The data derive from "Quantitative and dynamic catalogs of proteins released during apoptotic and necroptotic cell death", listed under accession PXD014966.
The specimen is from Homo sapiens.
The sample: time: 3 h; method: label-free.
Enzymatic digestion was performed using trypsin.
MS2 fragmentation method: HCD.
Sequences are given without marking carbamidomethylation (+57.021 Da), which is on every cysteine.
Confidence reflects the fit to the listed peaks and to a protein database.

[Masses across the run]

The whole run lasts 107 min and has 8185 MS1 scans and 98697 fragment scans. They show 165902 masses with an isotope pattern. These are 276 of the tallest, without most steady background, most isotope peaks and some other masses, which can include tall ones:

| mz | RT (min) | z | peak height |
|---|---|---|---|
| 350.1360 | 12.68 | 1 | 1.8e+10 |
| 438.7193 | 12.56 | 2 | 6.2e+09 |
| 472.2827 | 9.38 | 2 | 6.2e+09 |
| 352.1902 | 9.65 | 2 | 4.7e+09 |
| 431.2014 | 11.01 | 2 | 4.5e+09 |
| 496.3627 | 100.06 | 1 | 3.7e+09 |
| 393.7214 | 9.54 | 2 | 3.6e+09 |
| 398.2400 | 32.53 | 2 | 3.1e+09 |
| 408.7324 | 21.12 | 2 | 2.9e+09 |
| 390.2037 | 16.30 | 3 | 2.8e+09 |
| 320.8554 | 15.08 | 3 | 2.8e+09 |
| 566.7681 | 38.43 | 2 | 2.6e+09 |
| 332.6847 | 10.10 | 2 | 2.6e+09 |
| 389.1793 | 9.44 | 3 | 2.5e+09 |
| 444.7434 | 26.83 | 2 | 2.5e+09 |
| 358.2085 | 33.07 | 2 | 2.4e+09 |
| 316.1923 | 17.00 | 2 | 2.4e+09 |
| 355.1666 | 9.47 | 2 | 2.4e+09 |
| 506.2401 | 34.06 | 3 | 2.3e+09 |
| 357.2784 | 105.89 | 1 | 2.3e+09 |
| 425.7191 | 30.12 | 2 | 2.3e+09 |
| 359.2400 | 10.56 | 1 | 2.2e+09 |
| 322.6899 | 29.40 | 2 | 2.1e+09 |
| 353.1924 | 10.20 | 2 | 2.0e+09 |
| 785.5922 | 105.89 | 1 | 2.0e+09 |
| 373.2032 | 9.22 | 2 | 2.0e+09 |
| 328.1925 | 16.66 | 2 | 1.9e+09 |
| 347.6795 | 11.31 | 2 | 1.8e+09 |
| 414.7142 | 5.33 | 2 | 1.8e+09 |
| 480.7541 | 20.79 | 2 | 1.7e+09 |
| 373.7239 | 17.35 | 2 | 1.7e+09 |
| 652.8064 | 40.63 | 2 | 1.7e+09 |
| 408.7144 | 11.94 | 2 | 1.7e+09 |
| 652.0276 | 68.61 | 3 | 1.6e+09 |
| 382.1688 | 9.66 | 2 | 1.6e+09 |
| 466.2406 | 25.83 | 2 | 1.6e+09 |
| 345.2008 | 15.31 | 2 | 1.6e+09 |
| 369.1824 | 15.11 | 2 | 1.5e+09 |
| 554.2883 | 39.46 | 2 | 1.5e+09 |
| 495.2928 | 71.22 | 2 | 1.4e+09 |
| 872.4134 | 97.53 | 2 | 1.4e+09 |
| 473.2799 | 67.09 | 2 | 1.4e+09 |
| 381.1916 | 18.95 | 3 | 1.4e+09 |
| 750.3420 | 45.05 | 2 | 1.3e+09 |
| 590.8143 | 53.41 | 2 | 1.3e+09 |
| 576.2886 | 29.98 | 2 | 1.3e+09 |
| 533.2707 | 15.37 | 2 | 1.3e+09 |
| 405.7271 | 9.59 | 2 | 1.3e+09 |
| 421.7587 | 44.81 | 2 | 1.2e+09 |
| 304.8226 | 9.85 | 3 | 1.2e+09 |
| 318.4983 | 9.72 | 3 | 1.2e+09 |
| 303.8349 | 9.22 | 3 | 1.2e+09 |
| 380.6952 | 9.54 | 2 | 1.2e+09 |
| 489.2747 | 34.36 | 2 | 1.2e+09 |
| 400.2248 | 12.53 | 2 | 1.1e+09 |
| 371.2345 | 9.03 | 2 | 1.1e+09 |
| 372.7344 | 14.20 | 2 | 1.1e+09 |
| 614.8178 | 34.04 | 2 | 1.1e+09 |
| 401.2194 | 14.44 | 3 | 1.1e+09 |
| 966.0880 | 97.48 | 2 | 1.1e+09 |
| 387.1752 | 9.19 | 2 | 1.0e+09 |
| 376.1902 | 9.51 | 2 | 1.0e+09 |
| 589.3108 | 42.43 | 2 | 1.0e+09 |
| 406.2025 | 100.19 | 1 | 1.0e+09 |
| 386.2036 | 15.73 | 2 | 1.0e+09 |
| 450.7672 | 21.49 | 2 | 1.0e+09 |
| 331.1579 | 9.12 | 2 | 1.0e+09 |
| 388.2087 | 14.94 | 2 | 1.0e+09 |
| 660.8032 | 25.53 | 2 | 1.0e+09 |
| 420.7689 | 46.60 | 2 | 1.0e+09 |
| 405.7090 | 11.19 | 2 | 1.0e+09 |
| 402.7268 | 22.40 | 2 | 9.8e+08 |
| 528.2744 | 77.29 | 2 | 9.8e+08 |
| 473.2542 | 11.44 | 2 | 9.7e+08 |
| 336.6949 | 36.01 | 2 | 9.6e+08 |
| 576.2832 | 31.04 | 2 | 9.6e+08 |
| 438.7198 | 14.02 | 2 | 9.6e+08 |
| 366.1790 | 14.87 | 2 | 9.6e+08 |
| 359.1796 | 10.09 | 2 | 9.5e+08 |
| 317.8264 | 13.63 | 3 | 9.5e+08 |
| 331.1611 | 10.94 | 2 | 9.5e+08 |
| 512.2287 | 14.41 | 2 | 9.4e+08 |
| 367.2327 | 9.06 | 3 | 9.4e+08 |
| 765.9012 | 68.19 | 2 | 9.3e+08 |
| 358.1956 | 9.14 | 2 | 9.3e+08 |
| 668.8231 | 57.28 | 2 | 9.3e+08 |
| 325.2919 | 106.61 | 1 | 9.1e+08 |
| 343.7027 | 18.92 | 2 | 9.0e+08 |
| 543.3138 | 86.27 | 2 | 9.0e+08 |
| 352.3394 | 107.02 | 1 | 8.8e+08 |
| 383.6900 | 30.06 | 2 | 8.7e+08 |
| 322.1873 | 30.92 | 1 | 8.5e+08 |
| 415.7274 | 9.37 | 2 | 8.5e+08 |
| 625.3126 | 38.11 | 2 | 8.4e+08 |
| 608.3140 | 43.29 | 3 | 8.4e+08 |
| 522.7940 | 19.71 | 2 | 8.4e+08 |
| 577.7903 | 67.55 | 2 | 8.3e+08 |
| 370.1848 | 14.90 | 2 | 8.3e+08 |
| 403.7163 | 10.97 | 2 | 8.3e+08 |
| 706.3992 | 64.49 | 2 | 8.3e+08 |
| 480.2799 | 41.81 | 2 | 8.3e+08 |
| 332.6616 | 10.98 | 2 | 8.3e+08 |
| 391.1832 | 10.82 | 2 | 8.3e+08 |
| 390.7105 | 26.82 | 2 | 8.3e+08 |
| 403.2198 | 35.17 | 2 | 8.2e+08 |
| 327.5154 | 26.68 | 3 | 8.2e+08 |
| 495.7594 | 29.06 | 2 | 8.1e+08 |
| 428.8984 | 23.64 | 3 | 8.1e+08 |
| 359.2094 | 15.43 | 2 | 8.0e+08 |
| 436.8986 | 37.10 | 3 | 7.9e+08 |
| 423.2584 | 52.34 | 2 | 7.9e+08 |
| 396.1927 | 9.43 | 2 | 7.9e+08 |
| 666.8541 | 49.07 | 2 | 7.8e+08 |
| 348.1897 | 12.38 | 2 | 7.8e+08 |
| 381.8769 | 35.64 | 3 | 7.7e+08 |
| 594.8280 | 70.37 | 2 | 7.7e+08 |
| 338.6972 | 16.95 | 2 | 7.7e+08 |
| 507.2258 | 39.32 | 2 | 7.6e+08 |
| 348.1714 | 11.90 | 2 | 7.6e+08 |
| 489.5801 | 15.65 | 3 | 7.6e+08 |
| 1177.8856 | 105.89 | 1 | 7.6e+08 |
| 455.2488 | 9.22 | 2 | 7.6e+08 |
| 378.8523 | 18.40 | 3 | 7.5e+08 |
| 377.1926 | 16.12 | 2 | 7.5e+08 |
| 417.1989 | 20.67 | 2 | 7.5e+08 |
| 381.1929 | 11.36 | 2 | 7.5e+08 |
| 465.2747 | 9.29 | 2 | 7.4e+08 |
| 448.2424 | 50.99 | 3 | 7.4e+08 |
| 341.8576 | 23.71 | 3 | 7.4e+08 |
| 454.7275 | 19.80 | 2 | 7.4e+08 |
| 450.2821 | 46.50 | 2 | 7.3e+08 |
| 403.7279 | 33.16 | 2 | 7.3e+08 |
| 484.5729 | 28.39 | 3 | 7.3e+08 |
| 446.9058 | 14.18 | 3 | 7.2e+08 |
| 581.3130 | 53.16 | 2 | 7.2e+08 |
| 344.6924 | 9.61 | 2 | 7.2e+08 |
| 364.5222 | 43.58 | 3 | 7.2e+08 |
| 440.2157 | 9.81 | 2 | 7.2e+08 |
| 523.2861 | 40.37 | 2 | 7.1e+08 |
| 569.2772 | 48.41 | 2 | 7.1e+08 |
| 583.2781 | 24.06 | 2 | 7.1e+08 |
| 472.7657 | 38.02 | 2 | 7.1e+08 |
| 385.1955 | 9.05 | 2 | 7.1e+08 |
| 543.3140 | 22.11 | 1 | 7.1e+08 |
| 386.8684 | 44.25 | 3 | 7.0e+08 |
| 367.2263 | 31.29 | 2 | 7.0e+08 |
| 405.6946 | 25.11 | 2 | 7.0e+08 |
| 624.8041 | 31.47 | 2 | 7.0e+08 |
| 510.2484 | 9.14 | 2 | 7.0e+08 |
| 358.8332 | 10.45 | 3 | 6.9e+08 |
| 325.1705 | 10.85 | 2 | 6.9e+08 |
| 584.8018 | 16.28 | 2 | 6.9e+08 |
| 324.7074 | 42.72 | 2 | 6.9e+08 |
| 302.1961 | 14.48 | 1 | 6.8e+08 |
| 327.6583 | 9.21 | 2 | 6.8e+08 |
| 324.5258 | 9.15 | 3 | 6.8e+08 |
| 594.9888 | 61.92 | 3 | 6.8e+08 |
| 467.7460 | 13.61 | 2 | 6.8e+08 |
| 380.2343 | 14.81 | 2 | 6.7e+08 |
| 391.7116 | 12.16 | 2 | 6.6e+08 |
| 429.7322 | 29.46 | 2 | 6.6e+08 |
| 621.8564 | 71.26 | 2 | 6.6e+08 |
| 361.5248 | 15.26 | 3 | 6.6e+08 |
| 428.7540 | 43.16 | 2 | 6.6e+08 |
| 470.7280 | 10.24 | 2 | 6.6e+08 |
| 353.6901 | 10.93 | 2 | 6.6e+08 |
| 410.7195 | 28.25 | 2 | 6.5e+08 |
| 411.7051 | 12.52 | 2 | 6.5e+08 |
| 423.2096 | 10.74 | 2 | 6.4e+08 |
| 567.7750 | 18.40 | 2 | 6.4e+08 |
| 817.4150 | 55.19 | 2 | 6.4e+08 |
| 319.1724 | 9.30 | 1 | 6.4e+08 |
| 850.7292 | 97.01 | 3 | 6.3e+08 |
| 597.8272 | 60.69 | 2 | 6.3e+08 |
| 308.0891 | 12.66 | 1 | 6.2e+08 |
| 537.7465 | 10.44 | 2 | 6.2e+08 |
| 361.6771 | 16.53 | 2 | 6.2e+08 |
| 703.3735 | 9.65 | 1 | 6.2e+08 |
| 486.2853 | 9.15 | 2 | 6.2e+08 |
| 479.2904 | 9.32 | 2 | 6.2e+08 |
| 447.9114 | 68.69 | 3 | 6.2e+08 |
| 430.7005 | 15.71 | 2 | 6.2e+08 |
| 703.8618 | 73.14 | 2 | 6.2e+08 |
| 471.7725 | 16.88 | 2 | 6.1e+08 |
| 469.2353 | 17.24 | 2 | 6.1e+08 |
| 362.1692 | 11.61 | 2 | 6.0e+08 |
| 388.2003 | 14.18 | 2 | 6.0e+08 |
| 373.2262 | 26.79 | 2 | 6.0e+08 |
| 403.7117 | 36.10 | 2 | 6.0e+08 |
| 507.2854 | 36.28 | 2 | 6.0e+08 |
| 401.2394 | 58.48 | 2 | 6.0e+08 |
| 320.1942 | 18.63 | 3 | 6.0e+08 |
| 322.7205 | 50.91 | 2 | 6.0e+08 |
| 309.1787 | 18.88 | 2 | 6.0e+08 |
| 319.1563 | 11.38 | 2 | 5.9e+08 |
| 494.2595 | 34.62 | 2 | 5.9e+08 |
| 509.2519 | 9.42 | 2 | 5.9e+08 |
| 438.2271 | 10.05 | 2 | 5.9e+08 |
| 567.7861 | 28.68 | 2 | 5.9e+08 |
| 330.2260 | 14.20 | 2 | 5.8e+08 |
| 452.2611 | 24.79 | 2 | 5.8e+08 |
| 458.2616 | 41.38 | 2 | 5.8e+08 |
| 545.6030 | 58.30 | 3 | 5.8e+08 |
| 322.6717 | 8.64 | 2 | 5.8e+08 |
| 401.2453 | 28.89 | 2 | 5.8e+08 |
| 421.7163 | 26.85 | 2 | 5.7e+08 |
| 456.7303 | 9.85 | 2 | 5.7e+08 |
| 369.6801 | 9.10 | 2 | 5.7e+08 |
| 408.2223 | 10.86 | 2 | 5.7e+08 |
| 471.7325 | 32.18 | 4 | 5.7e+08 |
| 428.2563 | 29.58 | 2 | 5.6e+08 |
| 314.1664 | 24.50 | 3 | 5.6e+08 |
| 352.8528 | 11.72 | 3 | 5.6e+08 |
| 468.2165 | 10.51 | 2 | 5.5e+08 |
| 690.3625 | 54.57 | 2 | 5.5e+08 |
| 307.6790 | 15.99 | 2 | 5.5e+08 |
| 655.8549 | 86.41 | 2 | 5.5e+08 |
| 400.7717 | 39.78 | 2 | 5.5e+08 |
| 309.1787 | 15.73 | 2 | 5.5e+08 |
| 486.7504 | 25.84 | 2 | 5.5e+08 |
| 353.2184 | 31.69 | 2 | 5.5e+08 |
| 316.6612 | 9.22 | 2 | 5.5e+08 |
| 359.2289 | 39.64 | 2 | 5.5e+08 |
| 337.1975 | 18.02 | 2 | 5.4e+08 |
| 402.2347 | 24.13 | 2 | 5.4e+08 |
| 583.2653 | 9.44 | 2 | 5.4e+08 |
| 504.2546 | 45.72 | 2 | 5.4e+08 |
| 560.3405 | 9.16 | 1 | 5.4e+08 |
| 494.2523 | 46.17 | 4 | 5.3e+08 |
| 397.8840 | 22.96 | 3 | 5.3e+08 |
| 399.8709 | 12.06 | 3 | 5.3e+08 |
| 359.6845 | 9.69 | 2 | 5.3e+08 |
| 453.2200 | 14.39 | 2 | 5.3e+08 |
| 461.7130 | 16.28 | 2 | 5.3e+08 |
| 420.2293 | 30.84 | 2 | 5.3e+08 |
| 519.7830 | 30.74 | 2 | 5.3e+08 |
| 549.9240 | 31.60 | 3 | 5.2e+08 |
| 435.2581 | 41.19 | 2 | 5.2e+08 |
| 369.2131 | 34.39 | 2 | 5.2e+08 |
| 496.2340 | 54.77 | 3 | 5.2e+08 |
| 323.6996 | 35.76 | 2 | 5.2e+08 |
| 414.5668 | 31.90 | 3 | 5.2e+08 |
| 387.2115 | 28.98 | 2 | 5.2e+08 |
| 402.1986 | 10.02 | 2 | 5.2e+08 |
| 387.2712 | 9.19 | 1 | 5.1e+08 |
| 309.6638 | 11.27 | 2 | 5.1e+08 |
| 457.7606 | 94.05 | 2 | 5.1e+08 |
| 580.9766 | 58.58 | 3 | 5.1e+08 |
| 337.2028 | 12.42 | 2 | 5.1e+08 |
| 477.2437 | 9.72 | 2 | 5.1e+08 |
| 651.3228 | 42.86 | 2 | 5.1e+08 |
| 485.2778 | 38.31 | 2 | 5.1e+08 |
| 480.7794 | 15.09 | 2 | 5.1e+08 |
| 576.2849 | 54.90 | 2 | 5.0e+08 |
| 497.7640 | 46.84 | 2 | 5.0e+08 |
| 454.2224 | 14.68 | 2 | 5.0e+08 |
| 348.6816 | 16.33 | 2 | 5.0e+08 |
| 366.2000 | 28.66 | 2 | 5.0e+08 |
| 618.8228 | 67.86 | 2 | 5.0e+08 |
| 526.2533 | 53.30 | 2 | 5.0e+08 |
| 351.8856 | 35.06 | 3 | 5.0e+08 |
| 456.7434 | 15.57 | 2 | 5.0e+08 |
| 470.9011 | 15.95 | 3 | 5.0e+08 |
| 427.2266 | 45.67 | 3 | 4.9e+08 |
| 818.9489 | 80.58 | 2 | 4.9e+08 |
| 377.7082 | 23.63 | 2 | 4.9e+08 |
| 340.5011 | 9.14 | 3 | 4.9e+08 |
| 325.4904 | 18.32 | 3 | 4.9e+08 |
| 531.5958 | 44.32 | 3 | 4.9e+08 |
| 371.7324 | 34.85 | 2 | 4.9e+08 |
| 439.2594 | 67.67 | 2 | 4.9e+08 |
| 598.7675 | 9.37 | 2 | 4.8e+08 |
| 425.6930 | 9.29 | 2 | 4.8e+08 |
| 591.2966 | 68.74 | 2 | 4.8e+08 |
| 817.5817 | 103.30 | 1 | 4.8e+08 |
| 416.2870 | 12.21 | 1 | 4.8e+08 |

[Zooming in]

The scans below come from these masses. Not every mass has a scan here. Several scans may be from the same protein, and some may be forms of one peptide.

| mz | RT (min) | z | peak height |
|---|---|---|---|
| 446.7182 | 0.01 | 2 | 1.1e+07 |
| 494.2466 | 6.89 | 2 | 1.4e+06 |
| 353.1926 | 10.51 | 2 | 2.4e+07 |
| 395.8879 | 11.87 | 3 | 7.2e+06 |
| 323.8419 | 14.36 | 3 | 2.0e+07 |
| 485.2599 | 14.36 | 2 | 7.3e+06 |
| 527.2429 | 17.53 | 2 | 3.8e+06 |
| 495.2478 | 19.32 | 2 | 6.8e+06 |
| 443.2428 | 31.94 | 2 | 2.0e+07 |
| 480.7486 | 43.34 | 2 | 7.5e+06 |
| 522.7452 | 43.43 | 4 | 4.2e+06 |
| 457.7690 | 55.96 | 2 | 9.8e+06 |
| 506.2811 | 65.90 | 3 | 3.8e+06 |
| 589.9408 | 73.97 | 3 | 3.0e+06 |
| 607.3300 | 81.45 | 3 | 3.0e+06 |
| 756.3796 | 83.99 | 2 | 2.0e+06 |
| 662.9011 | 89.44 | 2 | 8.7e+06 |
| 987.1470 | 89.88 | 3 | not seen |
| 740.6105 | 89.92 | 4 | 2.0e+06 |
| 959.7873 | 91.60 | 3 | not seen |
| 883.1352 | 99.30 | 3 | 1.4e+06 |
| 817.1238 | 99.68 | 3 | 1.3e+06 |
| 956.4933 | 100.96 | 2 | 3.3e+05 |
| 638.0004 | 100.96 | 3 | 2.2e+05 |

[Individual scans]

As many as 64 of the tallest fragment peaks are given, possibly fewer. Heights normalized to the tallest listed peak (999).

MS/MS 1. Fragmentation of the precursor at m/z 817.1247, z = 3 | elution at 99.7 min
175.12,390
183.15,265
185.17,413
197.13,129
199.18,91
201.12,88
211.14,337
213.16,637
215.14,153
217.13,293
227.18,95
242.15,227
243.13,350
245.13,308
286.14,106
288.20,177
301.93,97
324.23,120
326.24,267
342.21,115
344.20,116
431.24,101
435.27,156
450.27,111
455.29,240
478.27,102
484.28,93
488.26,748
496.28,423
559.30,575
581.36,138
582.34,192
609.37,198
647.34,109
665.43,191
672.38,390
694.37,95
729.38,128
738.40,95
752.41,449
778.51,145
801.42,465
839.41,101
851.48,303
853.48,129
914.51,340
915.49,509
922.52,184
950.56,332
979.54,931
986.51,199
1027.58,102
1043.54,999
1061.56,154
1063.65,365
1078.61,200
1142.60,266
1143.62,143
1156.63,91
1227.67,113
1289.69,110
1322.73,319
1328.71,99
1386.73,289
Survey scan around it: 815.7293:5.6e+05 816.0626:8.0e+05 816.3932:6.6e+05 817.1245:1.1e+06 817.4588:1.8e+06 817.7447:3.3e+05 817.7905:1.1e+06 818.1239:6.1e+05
Ion assignments: y1 +R (175.12), y2 +I (288.20), y3 +F (435.27), y4 +F (582.34), y5 +M[+15.9949] (729.38), y7 +VS (915.49), y8 +A (986.51), y9 +G (1043.54), y10 +V (1142.60), y11 +F (1289.69), y12 +P (1386.73), b2 +VI (213.16), b3 +L (326.24), b4 +E (455.29), b6 +PL (665.43), b7 +I (778.51), b9 +GD (950.56), b10 +L (1063.65), y6-64 (752.41), y7-64 (851.48), y8-64 (922.52), y9-64 (979.54), y10-64 (1078.61), y12-64 (1322.73), a2 (185.17), int(IGD) (286.14), int(PLI) (324.23), int(PFV) (344.20), int(PLIGD) (496.28), int(PLIGDL) (609.37)
Hits:
- VILEPLIGDLPFVGAVSM[+15.9949]FFIR - 0.99

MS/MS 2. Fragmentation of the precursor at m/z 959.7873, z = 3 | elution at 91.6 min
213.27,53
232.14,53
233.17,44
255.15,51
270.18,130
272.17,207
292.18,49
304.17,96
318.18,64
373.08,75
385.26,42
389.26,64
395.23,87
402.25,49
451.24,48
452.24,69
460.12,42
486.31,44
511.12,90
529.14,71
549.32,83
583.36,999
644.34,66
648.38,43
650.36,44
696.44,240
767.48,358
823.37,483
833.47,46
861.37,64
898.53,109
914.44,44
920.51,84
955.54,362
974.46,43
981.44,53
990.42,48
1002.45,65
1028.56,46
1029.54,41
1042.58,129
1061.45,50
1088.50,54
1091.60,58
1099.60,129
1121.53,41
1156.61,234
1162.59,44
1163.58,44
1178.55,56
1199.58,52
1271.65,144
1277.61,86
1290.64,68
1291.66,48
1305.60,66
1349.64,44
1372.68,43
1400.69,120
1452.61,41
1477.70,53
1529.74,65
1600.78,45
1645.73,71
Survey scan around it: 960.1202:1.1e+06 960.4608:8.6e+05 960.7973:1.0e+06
Ion assignments: y2 +PR (272.17), y3 +L (385.26), y4 +T (486.31), y5 +P (583.36), y5^2 (292.18), y6 +L (696.44), y7 +A (767.48), y8 +M (898.53), y9 +G (955.54), y10 +S (1042.58), y11 +G (1099.60), y12 +G (1156.61), y13 +D (1271.65), y14 +E (1400.69), y15 +E (1529.74), y16 +A (1600.78), b3 +VGL (270.18), b11 (1277.61), b13 +AE (1477.70), b15^2 +ED (861.37), b19^2 (990.42), y2-17 (255.15), b19-18^2 (981.44), int(GLF) (318.18)
Hits:
- VGLFAEM[+15.9949]THFQAEEDGGSGMALPTLPR - 0.99

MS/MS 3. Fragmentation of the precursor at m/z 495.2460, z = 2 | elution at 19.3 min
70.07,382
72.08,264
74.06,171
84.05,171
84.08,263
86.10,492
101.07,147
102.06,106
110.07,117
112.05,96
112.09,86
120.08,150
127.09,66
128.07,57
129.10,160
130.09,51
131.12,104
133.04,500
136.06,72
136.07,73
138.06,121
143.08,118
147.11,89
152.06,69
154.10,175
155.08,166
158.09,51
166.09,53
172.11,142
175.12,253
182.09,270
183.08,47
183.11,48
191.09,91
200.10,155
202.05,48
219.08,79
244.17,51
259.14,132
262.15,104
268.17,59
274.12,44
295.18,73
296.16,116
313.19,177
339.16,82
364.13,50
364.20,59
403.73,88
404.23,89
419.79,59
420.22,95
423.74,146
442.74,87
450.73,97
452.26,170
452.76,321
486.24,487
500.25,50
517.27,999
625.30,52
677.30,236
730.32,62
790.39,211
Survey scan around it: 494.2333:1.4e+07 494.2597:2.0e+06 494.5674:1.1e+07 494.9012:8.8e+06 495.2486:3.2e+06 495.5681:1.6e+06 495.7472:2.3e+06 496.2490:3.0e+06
Ion assignments: y1 +R (175.12), y4 +GST (420.22), y5 +P (517.27), y5^2 (259.14), y6 +C (677.30), y6^2 (339.16), y7 +L (790.39), b2 +QA (200.10), b3 +L (313.19), y1-17 (158.09), b2-18 (182.09), b2-17 (183.08), b3-18 (295.18), b3-17 (296.16), a1 (101.07), a2 (172.11), parent-18^2 (486.24), int(PG-28) (127.09), int(PG) (155.08), int(LC) (274.12), immonium P (70.07), immonium T (74.06), immonium Q-17 (84.05), immonium L/I (86.10), immonium R-17 (112.09), immonium C(cam) (133.04)
Hits:
- QALCPGSTR - 0.99

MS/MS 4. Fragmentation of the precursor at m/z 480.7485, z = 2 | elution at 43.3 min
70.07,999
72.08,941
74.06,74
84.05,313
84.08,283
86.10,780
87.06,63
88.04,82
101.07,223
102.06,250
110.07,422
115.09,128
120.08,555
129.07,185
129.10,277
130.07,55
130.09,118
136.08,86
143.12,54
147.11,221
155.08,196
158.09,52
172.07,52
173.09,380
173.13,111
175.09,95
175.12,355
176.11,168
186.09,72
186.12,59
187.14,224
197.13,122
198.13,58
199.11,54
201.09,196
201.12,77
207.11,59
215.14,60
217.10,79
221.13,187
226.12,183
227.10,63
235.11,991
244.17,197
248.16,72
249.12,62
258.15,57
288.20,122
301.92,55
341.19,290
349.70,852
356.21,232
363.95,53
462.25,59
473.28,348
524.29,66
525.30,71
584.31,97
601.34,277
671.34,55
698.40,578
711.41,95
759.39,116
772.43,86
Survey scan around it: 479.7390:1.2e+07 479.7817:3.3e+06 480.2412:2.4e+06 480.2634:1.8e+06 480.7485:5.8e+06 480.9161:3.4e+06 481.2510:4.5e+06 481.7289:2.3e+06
Ion assignments: y1 +R (175.12), y2 +I (288.20), y4 +NA (473.28), y5 +Q (601.34), y6 +P (698.40), y6^2 (349.70), y1-17 (158.09), y5-17 (584.31), y6-17^2 (341.19), a1 (88.04), a2 (235.11), int(NA) (186.09), int(PQ-28) (198.13), int(PQ) (226.12), immonium P (70.07), immonium Q-17 (84.05), immonium L/I (86.10), immonium N (87.06), immonium Q (101.07), immonium F (120.08)
Hits:
- DFPQNAIR - 0.99

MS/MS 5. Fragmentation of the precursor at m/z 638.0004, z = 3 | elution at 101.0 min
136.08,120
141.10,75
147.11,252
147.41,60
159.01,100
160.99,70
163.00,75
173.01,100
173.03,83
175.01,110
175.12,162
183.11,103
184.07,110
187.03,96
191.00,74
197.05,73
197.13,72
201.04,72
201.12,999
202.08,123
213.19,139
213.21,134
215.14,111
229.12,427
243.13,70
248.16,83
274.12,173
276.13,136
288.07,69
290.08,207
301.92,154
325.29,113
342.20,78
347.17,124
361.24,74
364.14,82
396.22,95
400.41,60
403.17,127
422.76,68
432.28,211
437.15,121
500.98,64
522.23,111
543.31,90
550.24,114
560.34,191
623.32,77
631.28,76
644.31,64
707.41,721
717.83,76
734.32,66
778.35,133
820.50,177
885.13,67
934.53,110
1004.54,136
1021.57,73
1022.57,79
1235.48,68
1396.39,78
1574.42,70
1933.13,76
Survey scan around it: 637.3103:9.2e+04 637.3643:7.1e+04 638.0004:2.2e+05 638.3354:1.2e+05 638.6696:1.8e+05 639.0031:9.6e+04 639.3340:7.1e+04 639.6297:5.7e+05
Ion assignments: y1 +K (147.11), y2 +T (248.16), y3 +L (361.24), y4 +A (432.28), y5 +Q (560.34), y6 +F (707.41), y7 +I (820.50), y8 +N (934.53), y9 +S (1021.57), b2 +DI (229.12), b3 +L (342.20), b5 +CE (631.28), b6 +F (778.35), y5-17 (543.31), y9-17 (1004.54), a2 (201.12), int(SN-18) (184.07), int(SN) (202.08), int(LT) (215.14), int(LC) (274.12), int(FQ) (276.13), int(CE) (290.08), int(FQA) (347.17), int(LCE) (403.17), int(CEF) (437.15), int(LCEF) (550.24), y9 isotope (1022.57)
Hits:
- DILCEFLSNIFQALTK - 0.99

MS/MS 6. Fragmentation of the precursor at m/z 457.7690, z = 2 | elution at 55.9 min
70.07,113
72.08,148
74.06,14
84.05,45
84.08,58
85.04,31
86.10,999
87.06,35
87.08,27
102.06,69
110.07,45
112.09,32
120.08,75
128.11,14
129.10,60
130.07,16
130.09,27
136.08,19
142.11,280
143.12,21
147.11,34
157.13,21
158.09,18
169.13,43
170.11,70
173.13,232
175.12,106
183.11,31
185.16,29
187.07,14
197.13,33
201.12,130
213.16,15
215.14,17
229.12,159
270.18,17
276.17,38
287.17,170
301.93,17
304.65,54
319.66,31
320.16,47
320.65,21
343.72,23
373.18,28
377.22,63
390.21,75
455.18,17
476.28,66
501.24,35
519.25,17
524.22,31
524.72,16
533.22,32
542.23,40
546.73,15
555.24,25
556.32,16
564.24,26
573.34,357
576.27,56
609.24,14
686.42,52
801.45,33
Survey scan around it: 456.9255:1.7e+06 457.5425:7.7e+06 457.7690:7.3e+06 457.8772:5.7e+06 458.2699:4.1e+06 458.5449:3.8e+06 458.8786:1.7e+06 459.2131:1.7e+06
Ion assignments: y1 +R (175.12), y2 +T (276.17), y3 +T (377.22), y4 +V (476.28), y5 +P (573.34), y5^2 (287.17), y6 +L (686.42), y6^2 (343.72), y7 +D (801.45), b2 +LD (229.12), y1-17 (158.09), y5-17 (556.32), a2 (201.12), int(PV-28) (169.13), int(PV) (197.13), immonium P (70.07), immonium V (72.08), immonium T (74.06), immonium L/I (86.10), immonium R-17 (112.09)
Hits:
- LDLPVTTR - 0.99

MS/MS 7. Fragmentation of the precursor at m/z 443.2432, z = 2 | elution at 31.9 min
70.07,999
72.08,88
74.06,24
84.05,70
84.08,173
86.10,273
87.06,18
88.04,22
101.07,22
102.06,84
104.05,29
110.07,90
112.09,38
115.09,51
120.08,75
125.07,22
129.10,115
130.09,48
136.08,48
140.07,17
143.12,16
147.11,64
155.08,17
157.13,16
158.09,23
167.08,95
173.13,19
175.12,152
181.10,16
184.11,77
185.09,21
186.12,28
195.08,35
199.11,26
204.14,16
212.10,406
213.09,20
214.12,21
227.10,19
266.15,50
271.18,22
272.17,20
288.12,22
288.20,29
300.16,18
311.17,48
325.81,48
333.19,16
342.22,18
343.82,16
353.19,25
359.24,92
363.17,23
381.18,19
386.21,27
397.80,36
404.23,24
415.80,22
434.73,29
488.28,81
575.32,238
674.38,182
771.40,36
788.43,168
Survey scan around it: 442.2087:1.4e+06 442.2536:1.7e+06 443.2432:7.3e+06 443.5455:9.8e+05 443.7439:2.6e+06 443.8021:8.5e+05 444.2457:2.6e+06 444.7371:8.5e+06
Ion assignments: y1 +R (175.12), y2 +L (288.20), y3 +A (359.24), y4 +E (488.28), y5 +S (575.32), y6 +V (674.38), y7 +N (788.43), b2 +PN (212.10), b3 +V (311.17), y1-17 (158.09), y2-17 (271.18), y3-17 (342.22), y7-17 (771.40), b2-17 (195.08), b4-17 (381.18), a2 (184.11), parent-17^2 (434.73), int(NV-28) (186.12), int(NV) (214.12), int(SEA) (288.12), immonium P (70.07), immonium V (72.08), immonium E-18 (84.05), immonium L/I (86.10), immonium N (87.06), immonium E (102.06), immonium R-17 (112.09)
Hits:
- PNVSEALR - 0.99

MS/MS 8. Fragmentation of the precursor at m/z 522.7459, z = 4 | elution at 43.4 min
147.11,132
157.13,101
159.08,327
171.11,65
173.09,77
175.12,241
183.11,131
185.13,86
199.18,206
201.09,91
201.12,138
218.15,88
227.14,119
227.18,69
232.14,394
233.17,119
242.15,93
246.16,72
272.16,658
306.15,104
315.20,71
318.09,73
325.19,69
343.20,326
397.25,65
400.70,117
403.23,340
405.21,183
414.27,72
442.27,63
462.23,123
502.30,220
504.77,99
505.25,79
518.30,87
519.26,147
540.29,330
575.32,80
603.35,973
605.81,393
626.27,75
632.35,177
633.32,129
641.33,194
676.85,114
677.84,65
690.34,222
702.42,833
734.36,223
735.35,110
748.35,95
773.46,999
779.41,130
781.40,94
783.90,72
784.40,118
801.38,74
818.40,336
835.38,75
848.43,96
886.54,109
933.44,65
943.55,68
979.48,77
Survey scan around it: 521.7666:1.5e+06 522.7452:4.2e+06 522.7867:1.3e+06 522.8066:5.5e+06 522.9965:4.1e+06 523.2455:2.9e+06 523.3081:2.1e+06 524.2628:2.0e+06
Ion assignments: y1 +R (175.12), y2 +G (232.14), y7 (781.40), y9^2 +AR (504.77), y10^2 +A (540.29), y11^2 +M (605.81), y12^2 +A (641.33), y13^2 +A (676.85), y14^2 +D (734.36), y15^2 +V (783.90), y15^2 isotope (784.40)
Hits:
- SSM[+15.9949]AEVDAAMAARPHSIDGR - 0.99

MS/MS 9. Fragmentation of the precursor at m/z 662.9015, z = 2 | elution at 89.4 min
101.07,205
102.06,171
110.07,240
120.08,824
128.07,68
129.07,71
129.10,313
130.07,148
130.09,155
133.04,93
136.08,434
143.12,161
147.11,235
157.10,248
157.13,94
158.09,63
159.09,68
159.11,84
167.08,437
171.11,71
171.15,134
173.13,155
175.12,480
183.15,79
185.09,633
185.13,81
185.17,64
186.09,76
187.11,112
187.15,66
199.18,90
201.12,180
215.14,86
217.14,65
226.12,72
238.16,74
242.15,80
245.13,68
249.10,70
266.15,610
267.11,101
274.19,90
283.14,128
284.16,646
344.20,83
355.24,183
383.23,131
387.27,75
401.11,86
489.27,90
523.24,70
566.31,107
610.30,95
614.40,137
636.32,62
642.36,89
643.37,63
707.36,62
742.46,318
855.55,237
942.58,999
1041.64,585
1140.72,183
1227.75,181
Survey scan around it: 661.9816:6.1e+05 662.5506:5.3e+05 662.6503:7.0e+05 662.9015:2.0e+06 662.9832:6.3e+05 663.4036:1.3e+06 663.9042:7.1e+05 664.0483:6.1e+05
Ion assignments: y1 +R (175.12), y2 +V (274.19), y3 +I (387.27), y5 +NL (614.40), y6 +Q (742.46), y7 +L (855.55), y8 +S (942.58), y9 +V (1041.64), y10 +V (1140.72), y11 +S (1227.75), b2 +PS (185.09), b3 +V (284.16), b4 +V (383.23), y1-17 (158.09), b2-18 (167.08), b3-18 (266.15), a2 (157.10), a4 (355.24), int(SV-28) (159.11), int(SL-28) (173.13), int(SV) (187.11), int(SL) (201.12), int(LQ) (242.15), immonium Q (101.07)
Hits:
- PSVVSLQNLIVR - 0.99

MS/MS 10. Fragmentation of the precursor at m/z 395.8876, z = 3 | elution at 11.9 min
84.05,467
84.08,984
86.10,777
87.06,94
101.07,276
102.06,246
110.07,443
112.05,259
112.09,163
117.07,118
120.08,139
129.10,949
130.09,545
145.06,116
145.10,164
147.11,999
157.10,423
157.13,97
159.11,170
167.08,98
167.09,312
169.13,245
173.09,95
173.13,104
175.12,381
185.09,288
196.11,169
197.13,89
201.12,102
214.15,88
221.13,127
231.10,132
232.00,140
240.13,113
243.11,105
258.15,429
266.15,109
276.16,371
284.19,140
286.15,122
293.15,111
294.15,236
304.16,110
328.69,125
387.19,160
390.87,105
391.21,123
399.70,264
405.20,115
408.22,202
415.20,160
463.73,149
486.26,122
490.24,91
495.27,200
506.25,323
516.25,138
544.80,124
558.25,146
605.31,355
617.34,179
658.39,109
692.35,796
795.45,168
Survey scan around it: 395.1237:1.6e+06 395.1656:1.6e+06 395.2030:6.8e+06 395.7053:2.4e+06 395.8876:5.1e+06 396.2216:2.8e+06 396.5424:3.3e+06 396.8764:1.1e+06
Ion assignments: none made
Hits: unknown

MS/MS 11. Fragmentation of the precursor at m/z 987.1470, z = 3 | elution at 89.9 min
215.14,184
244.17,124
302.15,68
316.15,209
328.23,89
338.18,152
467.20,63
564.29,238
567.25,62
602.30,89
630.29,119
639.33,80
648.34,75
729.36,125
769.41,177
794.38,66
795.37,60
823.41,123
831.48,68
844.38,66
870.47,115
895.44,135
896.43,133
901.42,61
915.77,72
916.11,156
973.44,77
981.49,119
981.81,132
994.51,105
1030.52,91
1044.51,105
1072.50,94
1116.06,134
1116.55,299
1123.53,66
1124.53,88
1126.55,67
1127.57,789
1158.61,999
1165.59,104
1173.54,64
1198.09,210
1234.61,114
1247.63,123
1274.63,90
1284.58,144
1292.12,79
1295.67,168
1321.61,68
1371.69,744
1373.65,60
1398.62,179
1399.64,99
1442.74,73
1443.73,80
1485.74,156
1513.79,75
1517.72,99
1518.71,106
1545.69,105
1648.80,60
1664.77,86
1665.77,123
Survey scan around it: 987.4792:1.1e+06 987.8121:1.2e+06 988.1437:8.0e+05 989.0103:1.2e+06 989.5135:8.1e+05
Ion assignments: y8 (831.48), y11 +PTE (1158.61), y12 +H (1295.67), y12^2 (648.34), y13 +F (1442.74), y14 +A (1513.79), y20^2 (1116.06), y21^2 +V (1165.59), y24^3 +YDH (915.77), b2 +TL (215.14), b5 +YDH (630.29), b6 +V (729.36), b7 +D (844.38), b8 +E (973.44), b9 +V (1072.50), b10 +T (1173.54), b13 +CLA (1517.72), b14 +F (1664.77), b15^2 +H (901.42), y3-17 (302.15), y10-17 (1044.51), y12-18^2 (639.33), y24^3 isotope (916.11), b13 isotope (1518.71), b14 isotope (1665.77)
Hits:
- TLYDHVDEVTCLAFHPTEQILASGSR - 0.90

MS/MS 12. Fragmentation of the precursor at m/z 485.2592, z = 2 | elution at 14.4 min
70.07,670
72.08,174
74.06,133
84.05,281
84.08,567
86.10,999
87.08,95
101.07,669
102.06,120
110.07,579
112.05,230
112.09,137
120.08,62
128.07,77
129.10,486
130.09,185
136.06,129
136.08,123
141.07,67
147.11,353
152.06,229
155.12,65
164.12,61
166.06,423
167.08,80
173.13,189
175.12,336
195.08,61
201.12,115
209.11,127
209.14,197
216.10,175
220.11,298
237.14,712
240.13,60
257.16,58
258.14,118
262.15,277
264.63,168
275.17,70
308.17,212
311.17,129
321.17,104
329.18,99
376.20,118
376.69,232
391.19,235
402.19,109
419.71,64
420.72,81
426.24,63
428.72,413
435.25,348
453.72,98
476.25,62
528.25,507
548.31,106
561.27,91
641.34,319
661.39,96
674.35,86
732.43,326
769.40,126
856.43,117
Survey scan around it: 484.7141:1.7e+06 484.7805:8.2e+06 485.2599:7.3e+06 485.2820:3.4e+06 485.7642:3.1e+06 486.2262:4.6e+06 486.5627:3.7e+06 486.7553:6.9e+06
Ion assignments: y1 +R (175.12), y2 +S (262.15), y3 +E (391.19), y4 +H (528.25), y4^2 (264.63), y5 +L (641.34), y5^2 (321.17), y6 +Q (769.40), y7 +S (856.43), y7^2 (428.72), b2 +LS (201.12), b3 +Q (329.18), y6-18^2 (376.20), y6-17^2 (376.69), y7-18^2 (419.71), b3-18 (311.17), a2 (173.13), parent-18^2 (476.25), immonium E-18 (84.05), immonium L/I (86.10), immonium Q (101.07), immonium E (102.06), immonium H (110.07), immonium R-17 (112.09)
Hits:
- LSQLHESR - 0.99

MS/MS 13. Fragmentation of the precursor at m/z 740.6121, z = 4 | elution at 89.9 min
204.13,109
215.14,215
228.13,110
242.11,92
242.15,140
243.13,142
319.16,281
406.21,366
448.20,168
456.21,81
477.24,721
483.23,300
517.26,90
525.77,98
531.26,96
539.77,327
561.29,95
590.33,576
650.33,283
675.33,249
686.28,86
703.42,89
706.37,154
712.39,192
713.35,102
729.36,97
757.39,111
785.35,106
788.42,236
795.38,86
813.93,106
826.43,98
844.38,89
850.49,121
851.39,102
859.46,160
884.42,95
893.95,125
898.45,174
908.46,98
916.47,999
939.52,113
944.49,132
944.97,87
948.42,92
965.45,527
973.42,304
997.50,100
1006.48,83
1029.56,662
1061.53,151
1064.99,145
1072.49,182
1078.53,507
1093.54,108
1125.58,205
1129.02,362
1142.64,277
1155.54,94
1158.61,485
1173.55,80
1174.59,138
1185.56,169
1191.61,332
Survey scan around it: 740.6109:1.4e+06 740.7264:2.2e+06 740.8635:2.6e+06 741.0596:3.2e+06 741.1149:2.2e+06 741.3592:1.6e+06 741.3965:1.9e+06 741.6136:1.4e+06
Same neutral mass as scan 11, at another charge and at about the same time. Recurring here: scan 11's b2, b6, b7, b8, b9, b10 and y11.
Ion assignments: y4 (406.21), y5 +A (477.24), y6 +L (590.33), y11 (1158.61), y14^2 +AFH (757.39), y15^2 +L (813.93), y16^2 +C (893.95), b2 +TL (215.14), b6 (729.36), b7 +D (844.38), b8 +E (973.42), b9 +V (1072.49), b10 +T (1173.55), b18^2 (1064.99), b19^2 +Q (1129.02), b20^2 +I (1185.56), b10-18 (1155.54), int(PTEQ) (456.21)
Hits:
- TLYDHVDEVTCLAFHPTEQILASGSR - 0.99
Probably co-isolated: GHLDNISNNLLIGAINIENGK (3+), giving y2 (204.13), b6 (650.33), b9 (965.45), b10 (1078.53), b11 (1191.61)

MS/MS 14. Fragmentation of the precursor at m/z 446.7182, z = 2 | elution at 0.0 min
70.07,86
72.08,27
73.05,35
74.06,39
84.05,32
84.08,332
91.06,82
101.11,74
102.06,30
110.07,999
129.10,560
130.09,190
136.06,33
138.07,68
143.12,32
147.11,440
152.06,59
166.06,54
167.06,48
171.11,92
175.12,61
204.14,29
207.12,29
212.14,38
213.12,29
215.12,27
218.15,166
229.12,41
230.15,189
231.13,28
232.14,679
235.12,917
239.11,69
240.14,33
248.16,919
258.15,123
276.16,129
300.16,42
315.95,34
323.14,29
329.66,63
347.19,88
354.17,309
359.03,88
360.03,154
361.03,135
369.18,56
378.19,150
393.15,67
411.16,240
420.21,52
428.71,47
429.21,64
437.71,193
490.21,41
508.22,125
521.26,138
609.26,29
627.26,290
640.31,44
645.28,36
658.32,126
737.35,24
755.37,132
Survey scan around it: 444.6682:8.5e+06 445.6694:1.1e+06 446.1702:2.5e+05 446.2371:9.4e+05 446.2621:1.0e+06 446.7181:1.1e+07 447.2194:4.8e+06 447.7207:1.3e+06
Ion assignments: y1 +K (147.11), y2 +T (248.16), y4 +GD (420.21), y5 +T (521.26), y6 +H (658.32), y6^2 (329.66), y7 +P (755.37), y7^2 (378.19), b2 +HP (235.12), b6 (645.28), b6^2 (323.14), y1-18 (129.10), y1-17 (130.09), y2-18 (230.15), y2-17 (231.13), y6-18 (640.31), y7-18 (737.35), y7-18^2 (369.18), b3-18 (354.17), b6-18 (627.26), a2 (207.12), parent-18^2 (437.71), int(HT) (239.11), int(HTGD) (411.16), int(PHTGD) (508.22), immonium P (70.07), immonium T (74.06), immonium K-17 (84.08), immonium K (101.11), immonium H (110.07)
Hits:
- HPHTGDTK - 0.99

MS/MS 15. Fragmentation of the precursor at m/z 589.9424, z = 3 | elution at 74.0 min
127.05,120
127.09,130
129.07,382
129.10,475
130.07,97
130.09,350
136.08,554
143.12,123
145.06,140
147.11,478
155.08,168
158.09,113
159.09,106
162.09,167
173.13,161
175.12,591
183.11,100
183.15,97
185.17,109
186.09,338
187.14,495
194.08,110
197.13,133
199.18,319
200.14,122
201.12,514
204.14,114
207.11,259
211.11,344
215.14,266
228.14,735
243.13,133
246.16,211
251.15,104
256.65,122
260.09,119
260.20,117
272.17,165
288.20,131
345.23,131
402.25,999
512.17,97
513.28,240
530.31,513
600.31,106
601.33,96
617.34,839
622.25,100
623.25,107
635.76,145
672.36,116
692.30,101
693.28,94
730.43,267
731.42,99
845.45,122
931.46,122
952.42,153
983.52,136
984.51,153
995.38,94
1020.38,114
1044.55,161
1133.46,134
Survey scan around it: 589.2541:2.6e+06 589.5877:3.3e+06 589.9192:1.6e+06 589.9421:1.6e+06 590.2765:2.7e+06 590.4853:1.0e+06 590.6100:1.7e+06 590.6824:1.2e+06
Ion assignments: y1 +R (175.12), y2 +A (246.16), y3 +V (345.23), y4 +G (402.25), y5 +Q (530.31), y6 +S (617.34), y7 +L (730.43), y8 +D (845.45), b2 +VQ (228.14), b5 +LD[+52.9115]L (622.25), b6 +A (693.28), y1-17 (158.09), y5-17 (513.28), y6-17 (600.31), b2-17 (211.11), a2 (200.14)
Hits:
- VQLDLAETDLSQGVAR with an iron(III) ion in place of three protons (+52.911 Da); the site is not settled - 0.90

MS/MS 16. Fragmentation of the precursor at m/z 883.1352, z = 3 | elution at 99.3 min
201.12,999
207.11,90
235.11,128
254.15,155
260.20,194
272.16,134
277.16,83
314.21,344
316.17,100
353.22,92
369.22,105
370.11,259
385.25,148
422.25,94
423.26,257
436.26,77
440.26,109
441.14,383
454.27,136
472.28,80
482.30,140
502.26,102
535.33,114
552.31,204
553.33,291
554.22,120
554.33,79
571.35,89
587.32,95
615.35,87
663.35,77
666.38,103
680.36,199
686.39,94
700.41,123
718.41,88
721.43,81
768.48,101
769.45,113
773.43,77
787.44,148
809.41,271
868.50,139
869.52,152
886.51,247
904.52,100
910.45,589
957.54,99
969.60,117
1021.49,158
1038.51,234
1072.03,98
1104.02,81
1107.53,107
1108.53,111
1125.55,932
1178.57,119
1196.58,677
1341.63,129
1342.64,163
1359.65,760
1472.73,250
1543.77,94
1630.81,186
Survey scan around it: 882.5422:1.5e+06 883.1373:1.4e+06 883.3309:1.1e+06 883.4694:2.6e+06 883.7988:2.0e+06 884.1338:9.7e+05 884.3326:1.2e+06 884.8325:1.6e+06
Ion assignments: y2 +LK (260.20), y3 +Y (423.26), y4 +E (552.31), y5 +Q (680.36), y6 +E (809.41), y7 +T (910.45), y8 +Q (1038.51), y9 +S (1125.55), y10 +A (1196.58), y11 +Y (1359.65), y12 +I (1472.73), y13 +A (1543.77), y14 +S (1630.81), b2 +TV (201.12), b3 +L (314.21), b4 +A (385.25), b5 +S (472.28), b6 +V (571.35), b7 +F (718.41), b9 +SV (904.52), y8-17 (1021.49), y9-18 (1107.53), y10-18 (1178.57), y11-18 (1341.63), b5-18 (454.27), b6-18 (553.33), b7-18 (700.41), b8-18 (787.44), b9-18 (886.51), int(FS-28) (207.11), int(FS) (235.11), int(LAS-18) (254.15), int(LAS) (272.16), int(IY) (277.16), y9-18 isotope (1108.53), y11-18 isotope (1342.64)
Hits:
- TVLASVFSVLSAIYASQTEQEYLK - 0.99

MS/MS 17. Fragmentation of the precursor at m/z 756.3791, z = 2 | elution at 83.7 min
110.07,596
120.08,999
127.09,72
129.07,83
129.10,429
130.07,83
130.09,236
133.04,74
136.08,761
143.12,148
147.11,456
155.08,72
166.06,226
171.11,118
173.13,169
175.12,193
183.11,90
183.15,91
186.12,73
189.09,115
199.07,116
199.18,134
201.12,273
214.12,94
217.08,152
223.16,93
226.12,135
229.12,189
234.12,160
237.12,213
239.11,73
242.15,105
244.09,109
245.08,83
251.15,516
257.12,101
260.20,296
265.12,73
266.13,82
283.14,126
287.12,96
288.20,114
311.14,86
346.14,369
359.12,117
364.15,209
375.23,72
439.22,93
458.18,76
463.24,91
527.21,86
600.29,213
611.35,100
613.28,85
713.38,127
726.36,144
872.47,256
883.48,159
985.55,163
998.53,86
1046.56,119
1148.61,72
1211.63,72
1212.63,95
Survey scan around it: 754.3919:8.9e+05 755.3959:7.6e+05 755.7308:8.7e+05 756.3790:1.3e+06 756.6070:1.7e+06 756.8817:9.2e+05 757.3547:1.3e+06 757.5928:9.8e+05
Ion assignments: y1 +K (147.11), y2 +I (260.20), y3 +D (375.23), y5 +HV (611.35), y7 +FN (872.47), y8 +I (985.55), y9 +Y (1148.61), b2 +DT (217.08), b3 +F (364.15), b4 +Y (527.21), y1-18 (129.10), y1-17 (130.09), b2-18 (199.07), b3-18 (346.14), a2 (189.09), int(DI-28) (201.12), int(DI) (229.12), int(FY-28) (283.14), int(FY) (311.14), immonium H (110.07), immonium F (120.08), immonium Y (136.08)
Hits:
- DTFYIFNHVDIK - 0.99

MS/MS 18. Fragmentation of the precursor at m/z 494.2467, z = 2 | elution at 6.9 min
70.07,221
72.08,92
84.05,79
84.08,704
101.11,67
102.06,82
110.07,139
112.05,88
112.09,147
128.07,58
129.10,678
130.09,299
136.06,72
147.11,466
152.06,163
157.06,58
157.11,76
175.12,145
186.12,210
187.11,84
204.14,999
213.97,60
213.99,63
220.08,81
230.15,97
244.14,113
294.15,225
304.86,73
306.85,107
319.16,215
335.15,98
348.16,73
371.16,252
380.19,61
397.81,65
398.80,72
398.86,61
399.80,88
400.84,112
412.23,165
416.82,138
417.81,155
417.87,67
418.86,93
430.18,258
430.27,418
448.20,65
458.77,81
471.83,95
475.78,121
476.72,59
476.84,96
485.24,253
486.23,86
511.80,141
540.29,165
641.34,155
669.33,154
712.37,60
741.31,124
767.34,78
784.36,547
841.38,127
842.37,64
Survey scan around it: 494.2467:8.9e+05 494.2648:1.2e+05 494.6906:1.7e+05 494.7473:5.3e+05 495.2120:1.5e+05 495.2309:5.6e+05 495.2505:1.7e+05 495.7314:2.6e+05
Ion assignments: y1 +K (147.11), y2 +G (204.14), y3 +D (319.16), y4 +E (448.20), b2 +RS (244.14), b4 +PA (412.23), b5 +Q (540.29), b6 +E (669.33), b7 +D (784.36), b8 +G (841.38), y1-18 (129.10), y1-17 (130.09), y2-18 (186.12), y2-17 (187.11), b7-17 (767.34), a6 (641.34), parent-18^2 (485.24), immonium P (70.07), immonium E-18 (84.05), immonium K-17 (84.08), immonium K (101.11), immonium E (102.06), immonium R-17 (112.09)
Hits:
- RSPAQEDGK - 0.99

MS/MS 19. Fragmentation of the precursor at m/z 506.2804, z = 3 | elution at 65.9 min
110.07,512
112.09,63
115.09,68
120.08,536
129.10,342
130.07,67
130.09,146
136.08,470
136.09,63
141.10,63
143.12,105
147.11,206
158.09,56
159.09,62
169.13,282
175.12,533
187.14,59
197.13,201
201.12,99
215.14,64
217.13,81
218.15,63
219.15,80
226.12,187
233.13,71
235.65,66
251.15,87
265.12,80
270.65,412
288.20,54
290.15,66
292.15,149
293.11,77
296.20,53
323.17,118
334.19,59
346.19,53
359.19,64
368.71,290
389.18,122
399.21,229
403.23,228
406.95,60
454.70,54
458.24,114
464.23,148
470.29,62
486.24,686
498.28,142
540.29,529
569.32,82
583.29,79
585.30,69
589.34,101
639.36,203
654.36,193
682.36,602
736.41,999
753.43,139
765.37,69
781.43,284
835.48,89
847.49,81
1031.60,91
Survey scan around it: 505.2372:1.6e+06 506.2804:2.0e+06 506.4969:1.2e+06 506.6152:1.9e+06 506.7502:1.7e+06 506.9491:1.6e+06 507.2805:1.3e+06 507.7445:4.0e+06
Ion assignments: y1 +R (175.12), y2 +D (290.15), y3 +L (403.23), y4 +H (540.29), y4^2 (270.65), y5 +V (639.36), y6 +P (736.41), y6^2 (368.71), y7 +V (835.48), y9 +PV (1031.60), b3 +PPQ (323.17), b4 +Y (486.24), b5 +P (583.29), b6 +V (682.36), b7 +V (781.43), y1-17 (158.09), a4 (458.24), a6 (654.36), a7 (753.43), int(PV-28) (169.13), int(PV) (197.13), int(PQ) (226.12), int(HL) (251.15), int(PVV) (296.20), int(PVH) (334.19), int(PQY) (389.18), int(PQYPV) (585.30), immonium H (110.07), immonium R-17 (112.09), immonium Y (136.08)
Hits:
- PPQYPVVPVHLDR - 0.99

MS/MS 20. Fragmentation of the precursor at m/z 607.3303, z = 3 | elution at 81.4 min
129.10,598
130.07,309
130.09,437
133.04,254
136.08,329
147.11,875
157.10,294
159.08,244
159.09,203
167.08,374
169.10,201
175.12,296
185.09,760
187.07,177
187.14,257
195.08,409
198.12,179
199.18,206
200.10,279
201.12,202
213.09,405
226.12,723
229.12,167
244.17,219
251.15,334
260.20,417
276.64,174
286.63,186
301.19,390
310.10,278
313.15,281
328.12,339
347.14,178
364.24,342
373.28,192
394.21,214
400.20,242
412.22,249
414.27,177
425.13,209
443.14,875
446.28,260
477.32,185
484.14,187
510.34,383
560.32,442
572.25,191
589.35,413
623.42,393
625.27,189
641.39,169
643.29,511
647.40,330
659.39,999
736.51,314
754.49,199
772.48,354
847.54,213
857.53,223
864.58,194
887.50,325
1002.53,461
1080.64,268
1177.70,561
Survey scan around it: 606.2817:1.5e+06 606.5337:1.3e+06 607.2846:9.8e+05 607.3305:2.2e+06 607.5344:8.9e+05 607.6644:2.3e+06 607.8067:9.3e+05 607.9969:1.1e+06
Ion assignments: y1 +K (147.11), y2 +I (260.20), y3 +L (373.28), y3^2 (187.14), y4 +H (510.34), y5 +L (623.42), y6 +L (736.51), y7 +Q (864.58), y9 +SE (1080.64), y10 +P (1177.70), y10^2 (589.35), b2 +PQ (226.12), b3 +S (313.15), b4 +V (412.22), b5 +C (572.25), b6 +A (643.29), y1-18 (129.10), y1-17 (130.09), y7-17 (847.54), b4-18 (394.21), b6-18 (625.27), a2 (198.12), int(SVC) (347.14), int(LLH) (364.24), int(LLHL) (477.32), immonium C(cam) (133.04)
Hits:
- PQSVCAPSEQLLHLIK - 0.99

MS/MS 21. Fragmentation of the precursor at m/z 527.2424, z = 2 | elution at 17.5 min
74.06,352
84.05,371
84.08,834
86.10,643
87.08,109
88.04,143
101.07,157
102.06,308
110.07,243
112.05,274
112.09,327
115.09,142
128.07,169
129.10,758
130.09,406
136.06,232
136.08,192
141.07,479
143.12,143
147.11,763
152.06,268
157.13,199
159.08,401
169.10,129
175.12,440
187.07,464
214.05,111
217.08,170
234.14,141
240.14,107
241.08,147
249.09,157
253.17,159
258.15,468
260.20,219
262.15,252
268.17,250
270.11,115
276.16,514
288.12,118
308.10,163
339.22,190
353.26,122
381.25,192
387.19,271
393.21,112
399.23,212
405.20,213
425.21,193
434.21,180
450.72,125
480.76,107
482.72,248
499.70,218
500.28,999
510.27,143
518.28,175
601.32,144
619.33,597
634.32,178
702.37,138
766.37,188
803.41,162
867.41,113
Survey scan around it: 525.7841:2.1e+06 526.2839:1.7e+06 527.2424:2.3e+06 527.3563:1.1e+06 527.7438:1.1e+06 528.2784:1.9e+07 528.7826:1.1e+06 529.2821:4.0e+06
Ion assignments: y1 +K (147.11), y2 +E (276.16), y3 +E (405.20), y5 +TL (619.33), y6 +M[+15.9949] (766.37), y7 +T (867.41), y7^2 (434.21), b2 +AD (187.07), b3 +T (288.12), y1-18 (129.10), y1-17 (130.09), y2-18 (258.15), y3-18 (387.19), y5-18 (601.32), y6-64 (702.37), y7-64 (803.41), y7-18^2 (425.21), y8-18^2 (482.72), b3-18 (270.11), a2 (159.08), immonium T (74.06), immonium E-18 (84.05), immonium K-17 (84.08), immonium L/I (86.10), immonium D (88.04), immonium E (102.06)
Hits:
- ADTM[+15.9949]TLEEK - 0.99

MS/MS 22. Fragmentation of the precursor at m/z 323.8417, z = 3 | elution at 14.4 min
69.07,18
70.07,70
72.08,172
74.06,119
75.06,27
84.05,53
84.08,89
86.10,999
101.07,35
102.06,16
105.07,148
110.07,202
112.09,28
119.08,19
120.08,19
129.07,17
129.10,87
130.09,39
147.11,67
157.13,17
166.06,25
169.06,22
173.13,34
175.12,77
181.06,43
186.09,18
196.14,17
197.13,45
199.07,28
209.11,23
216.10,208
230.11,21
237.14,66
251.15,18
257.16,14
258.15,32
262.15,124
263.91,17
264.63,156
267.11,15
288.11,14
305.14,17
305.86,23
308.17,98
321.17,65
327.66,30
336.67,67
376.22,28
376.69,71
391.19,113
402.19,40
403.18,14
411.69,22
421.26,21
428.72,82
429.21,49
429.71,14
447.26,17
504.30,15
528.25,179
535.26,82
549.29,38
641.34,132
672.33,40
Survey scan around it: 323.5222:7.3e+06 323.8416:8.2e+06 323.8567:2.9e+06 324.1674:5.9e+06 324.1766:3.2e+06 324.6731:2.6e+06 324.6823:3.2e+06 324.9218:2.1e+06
Same neutral mass as scan 12, at another charge and at about the same time. Recurring here: that scan's y1, y2, y3, y4, y4^2, y5, y5^2 and y7^2.
Ion assignments: y1 +R (175.12), y2 +S (262.15), y3 +E (391.19), y4 +H (528.25), y4^2 (264.63), y5 +L (641.34), y5^2 (321.17), y7^2 +SQ (428.72), y6-17^2 (376.69), a2 (173.13), int(SQ) (216.10), int(LH) (251.15), int(HE) (267.11), immonium E-18 (84.05), immonium L/I (86.10), immonium Q (101.07), immonium E (102.06), immonium H (110.07), immonium R-17 (112.09)
Hits:
- LSQLHESR - 0.99

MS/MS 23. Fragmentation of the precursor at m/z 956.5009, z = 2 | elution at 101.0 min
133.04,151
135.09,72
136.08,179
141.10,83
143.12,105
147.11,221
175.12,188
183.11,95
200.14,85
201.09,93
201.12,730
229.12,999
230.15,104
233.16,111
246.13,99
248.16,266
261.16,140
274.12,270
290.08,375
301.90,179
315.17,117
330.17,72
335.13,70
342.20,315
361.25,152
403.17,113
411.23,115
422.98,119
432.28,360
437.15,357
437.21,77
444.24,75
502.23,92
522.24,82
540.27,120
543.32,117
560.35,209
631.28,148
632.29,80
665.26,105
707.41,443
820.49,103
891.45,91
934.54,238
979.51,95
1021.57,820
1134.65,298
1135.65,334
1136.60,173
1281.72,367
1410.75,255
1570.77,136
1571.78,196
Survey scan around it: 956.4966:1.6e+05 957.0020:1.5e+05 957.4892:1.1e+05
The same neutral mass as scan 5, at another charge and at about the same time. Recurring here: scan 5's y2, y3, y4, y5, y6, y7, y8 and y9.
Ion assignments: y1 +K (147.11), y2 +T (248.16), y3 +L (361.25), y4 +A (432.28), y5 +Q (560.35), y6 +F (707.41), y7 +I (820.49), y8 +N (934.54), y9 +S (1021.57), y10 +L (1134.65), y11 +F (1281.72), y12 +E (1410.75), b2 +DI (229.12), b3 +L (342.20), b4 +C (502.23), b5 +E (631.28), y2-18 (230.15), y5-17 (543.32), a2 (201.12), int(FL-28) (233.16), int(LC-28) (246.13), int(FL) (261.16), int(LC) (274.12), int(CE) (290.08), int(LSN) (315.17), int(LCE) (403.17), immonium C(cam) (133.04), y10 isotope (1135.65)
Hits:
- DILCEFLSNIFQALTK - 0.99

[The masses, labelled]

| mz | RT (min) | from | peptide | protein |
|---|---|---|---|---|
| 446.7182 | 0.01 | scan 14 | HPHTGDTK | DAP |
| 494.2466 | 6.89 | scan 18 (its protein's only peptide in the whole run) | RSPAQEDGK | HCST (rests on one peptide) |
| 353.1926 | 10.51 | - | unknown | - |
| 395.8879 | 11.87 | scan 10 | unknown | - |
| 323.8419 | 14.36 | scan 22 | LSQLHESR | EPS15L1 |
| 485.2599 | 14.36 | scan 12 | LSQLHESR | EPS15L1 |
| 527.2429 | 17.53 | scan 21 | ADTM[+15.9949]TLEEK | SEPTIN3 |
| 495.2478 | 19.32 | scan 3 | QALCPGSTR | ARHGEF2 |
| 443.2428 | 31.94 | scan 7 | PNVSEALR | KGD4 |
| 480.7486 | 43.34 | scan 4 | DFPQNAIR | TMX1 |
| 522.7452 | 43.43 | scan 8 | SSM[+15.9949]AEVDAAMAARPHSIDGR | HNRNPA2B1 |
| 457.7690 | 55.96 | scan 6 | LDLPVTTR | ARHGEF2 |
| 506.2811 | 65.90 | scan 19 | PPQYPVVPVHLDR | RNASE2 |
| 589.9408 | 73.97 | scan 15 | VQLDLAETDLSQGVAR, carrying an iron(III) ion in place of three protons (+52.911 Da) at an undetermined site | ESYT1 |
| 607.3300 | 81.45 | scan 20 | PQSVCAPSEQLLHLIK | CSTF1 |
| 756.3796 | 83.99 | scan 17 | DTFYIFNHVDIK | TM9SF2 |
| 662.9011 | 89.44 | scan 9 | PSVVSLQNLIVR | ARHGEF2 |
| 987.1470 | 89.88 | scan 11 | TLYDHVDEVTCLAFHPTEQILASGSR | CSTF1 |
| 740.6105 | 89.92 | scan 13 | TLYDHVDEVTCLAFHPTEQILASGSR | CSTF1 |
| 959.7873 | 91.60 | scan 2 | VGLFAEM[+15.9949]THFQAEEDGGSGMALPTLPR | ARHGEF2 |
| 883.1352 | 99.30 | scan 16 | TVLASVFSVLSAIYASQTEQEYLK | SAAL1 |
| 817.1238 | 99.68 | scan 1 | VILEPLIGDLPFVGAVSM[+15.9949]FFIR | ESYT1 |
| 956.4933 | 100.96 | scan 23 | DILCEFLSNIFQALTK | SAAL1 |
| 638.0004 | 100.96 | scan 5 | DILCEFLSNIFQALTK | SAAL1 |

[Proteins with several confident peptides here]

- Scans 1 and 15: 2 peptides of Extended synaptotagmin-1 (ESYT1, Q9BSJ8). These scans cover residues 245-266 and 1076-1091 of its 1104 residues.
- Scans 2, 3, 6 and 9: 4 peptides of Rho guanine nucleotide exchange factor 2 (ARHGEF2, Q92974). These scans cover residues 303-311, 518-529, 612-638 and 909-916 of its 986 residues.
- Scans 5, 16 and 23: 2 peptides of Protein SAAL1 (SAAL1, Q96ER3). These scans cover residues 321-344 and 398-413 of its 474 residues.
- Scans 11, 13 and 20: 2 peptides of Cleavage stimulation factor subunit 1 (CSTF1, Q05048). These scans cover residues 40-55 and 168-193 of its 431 residues.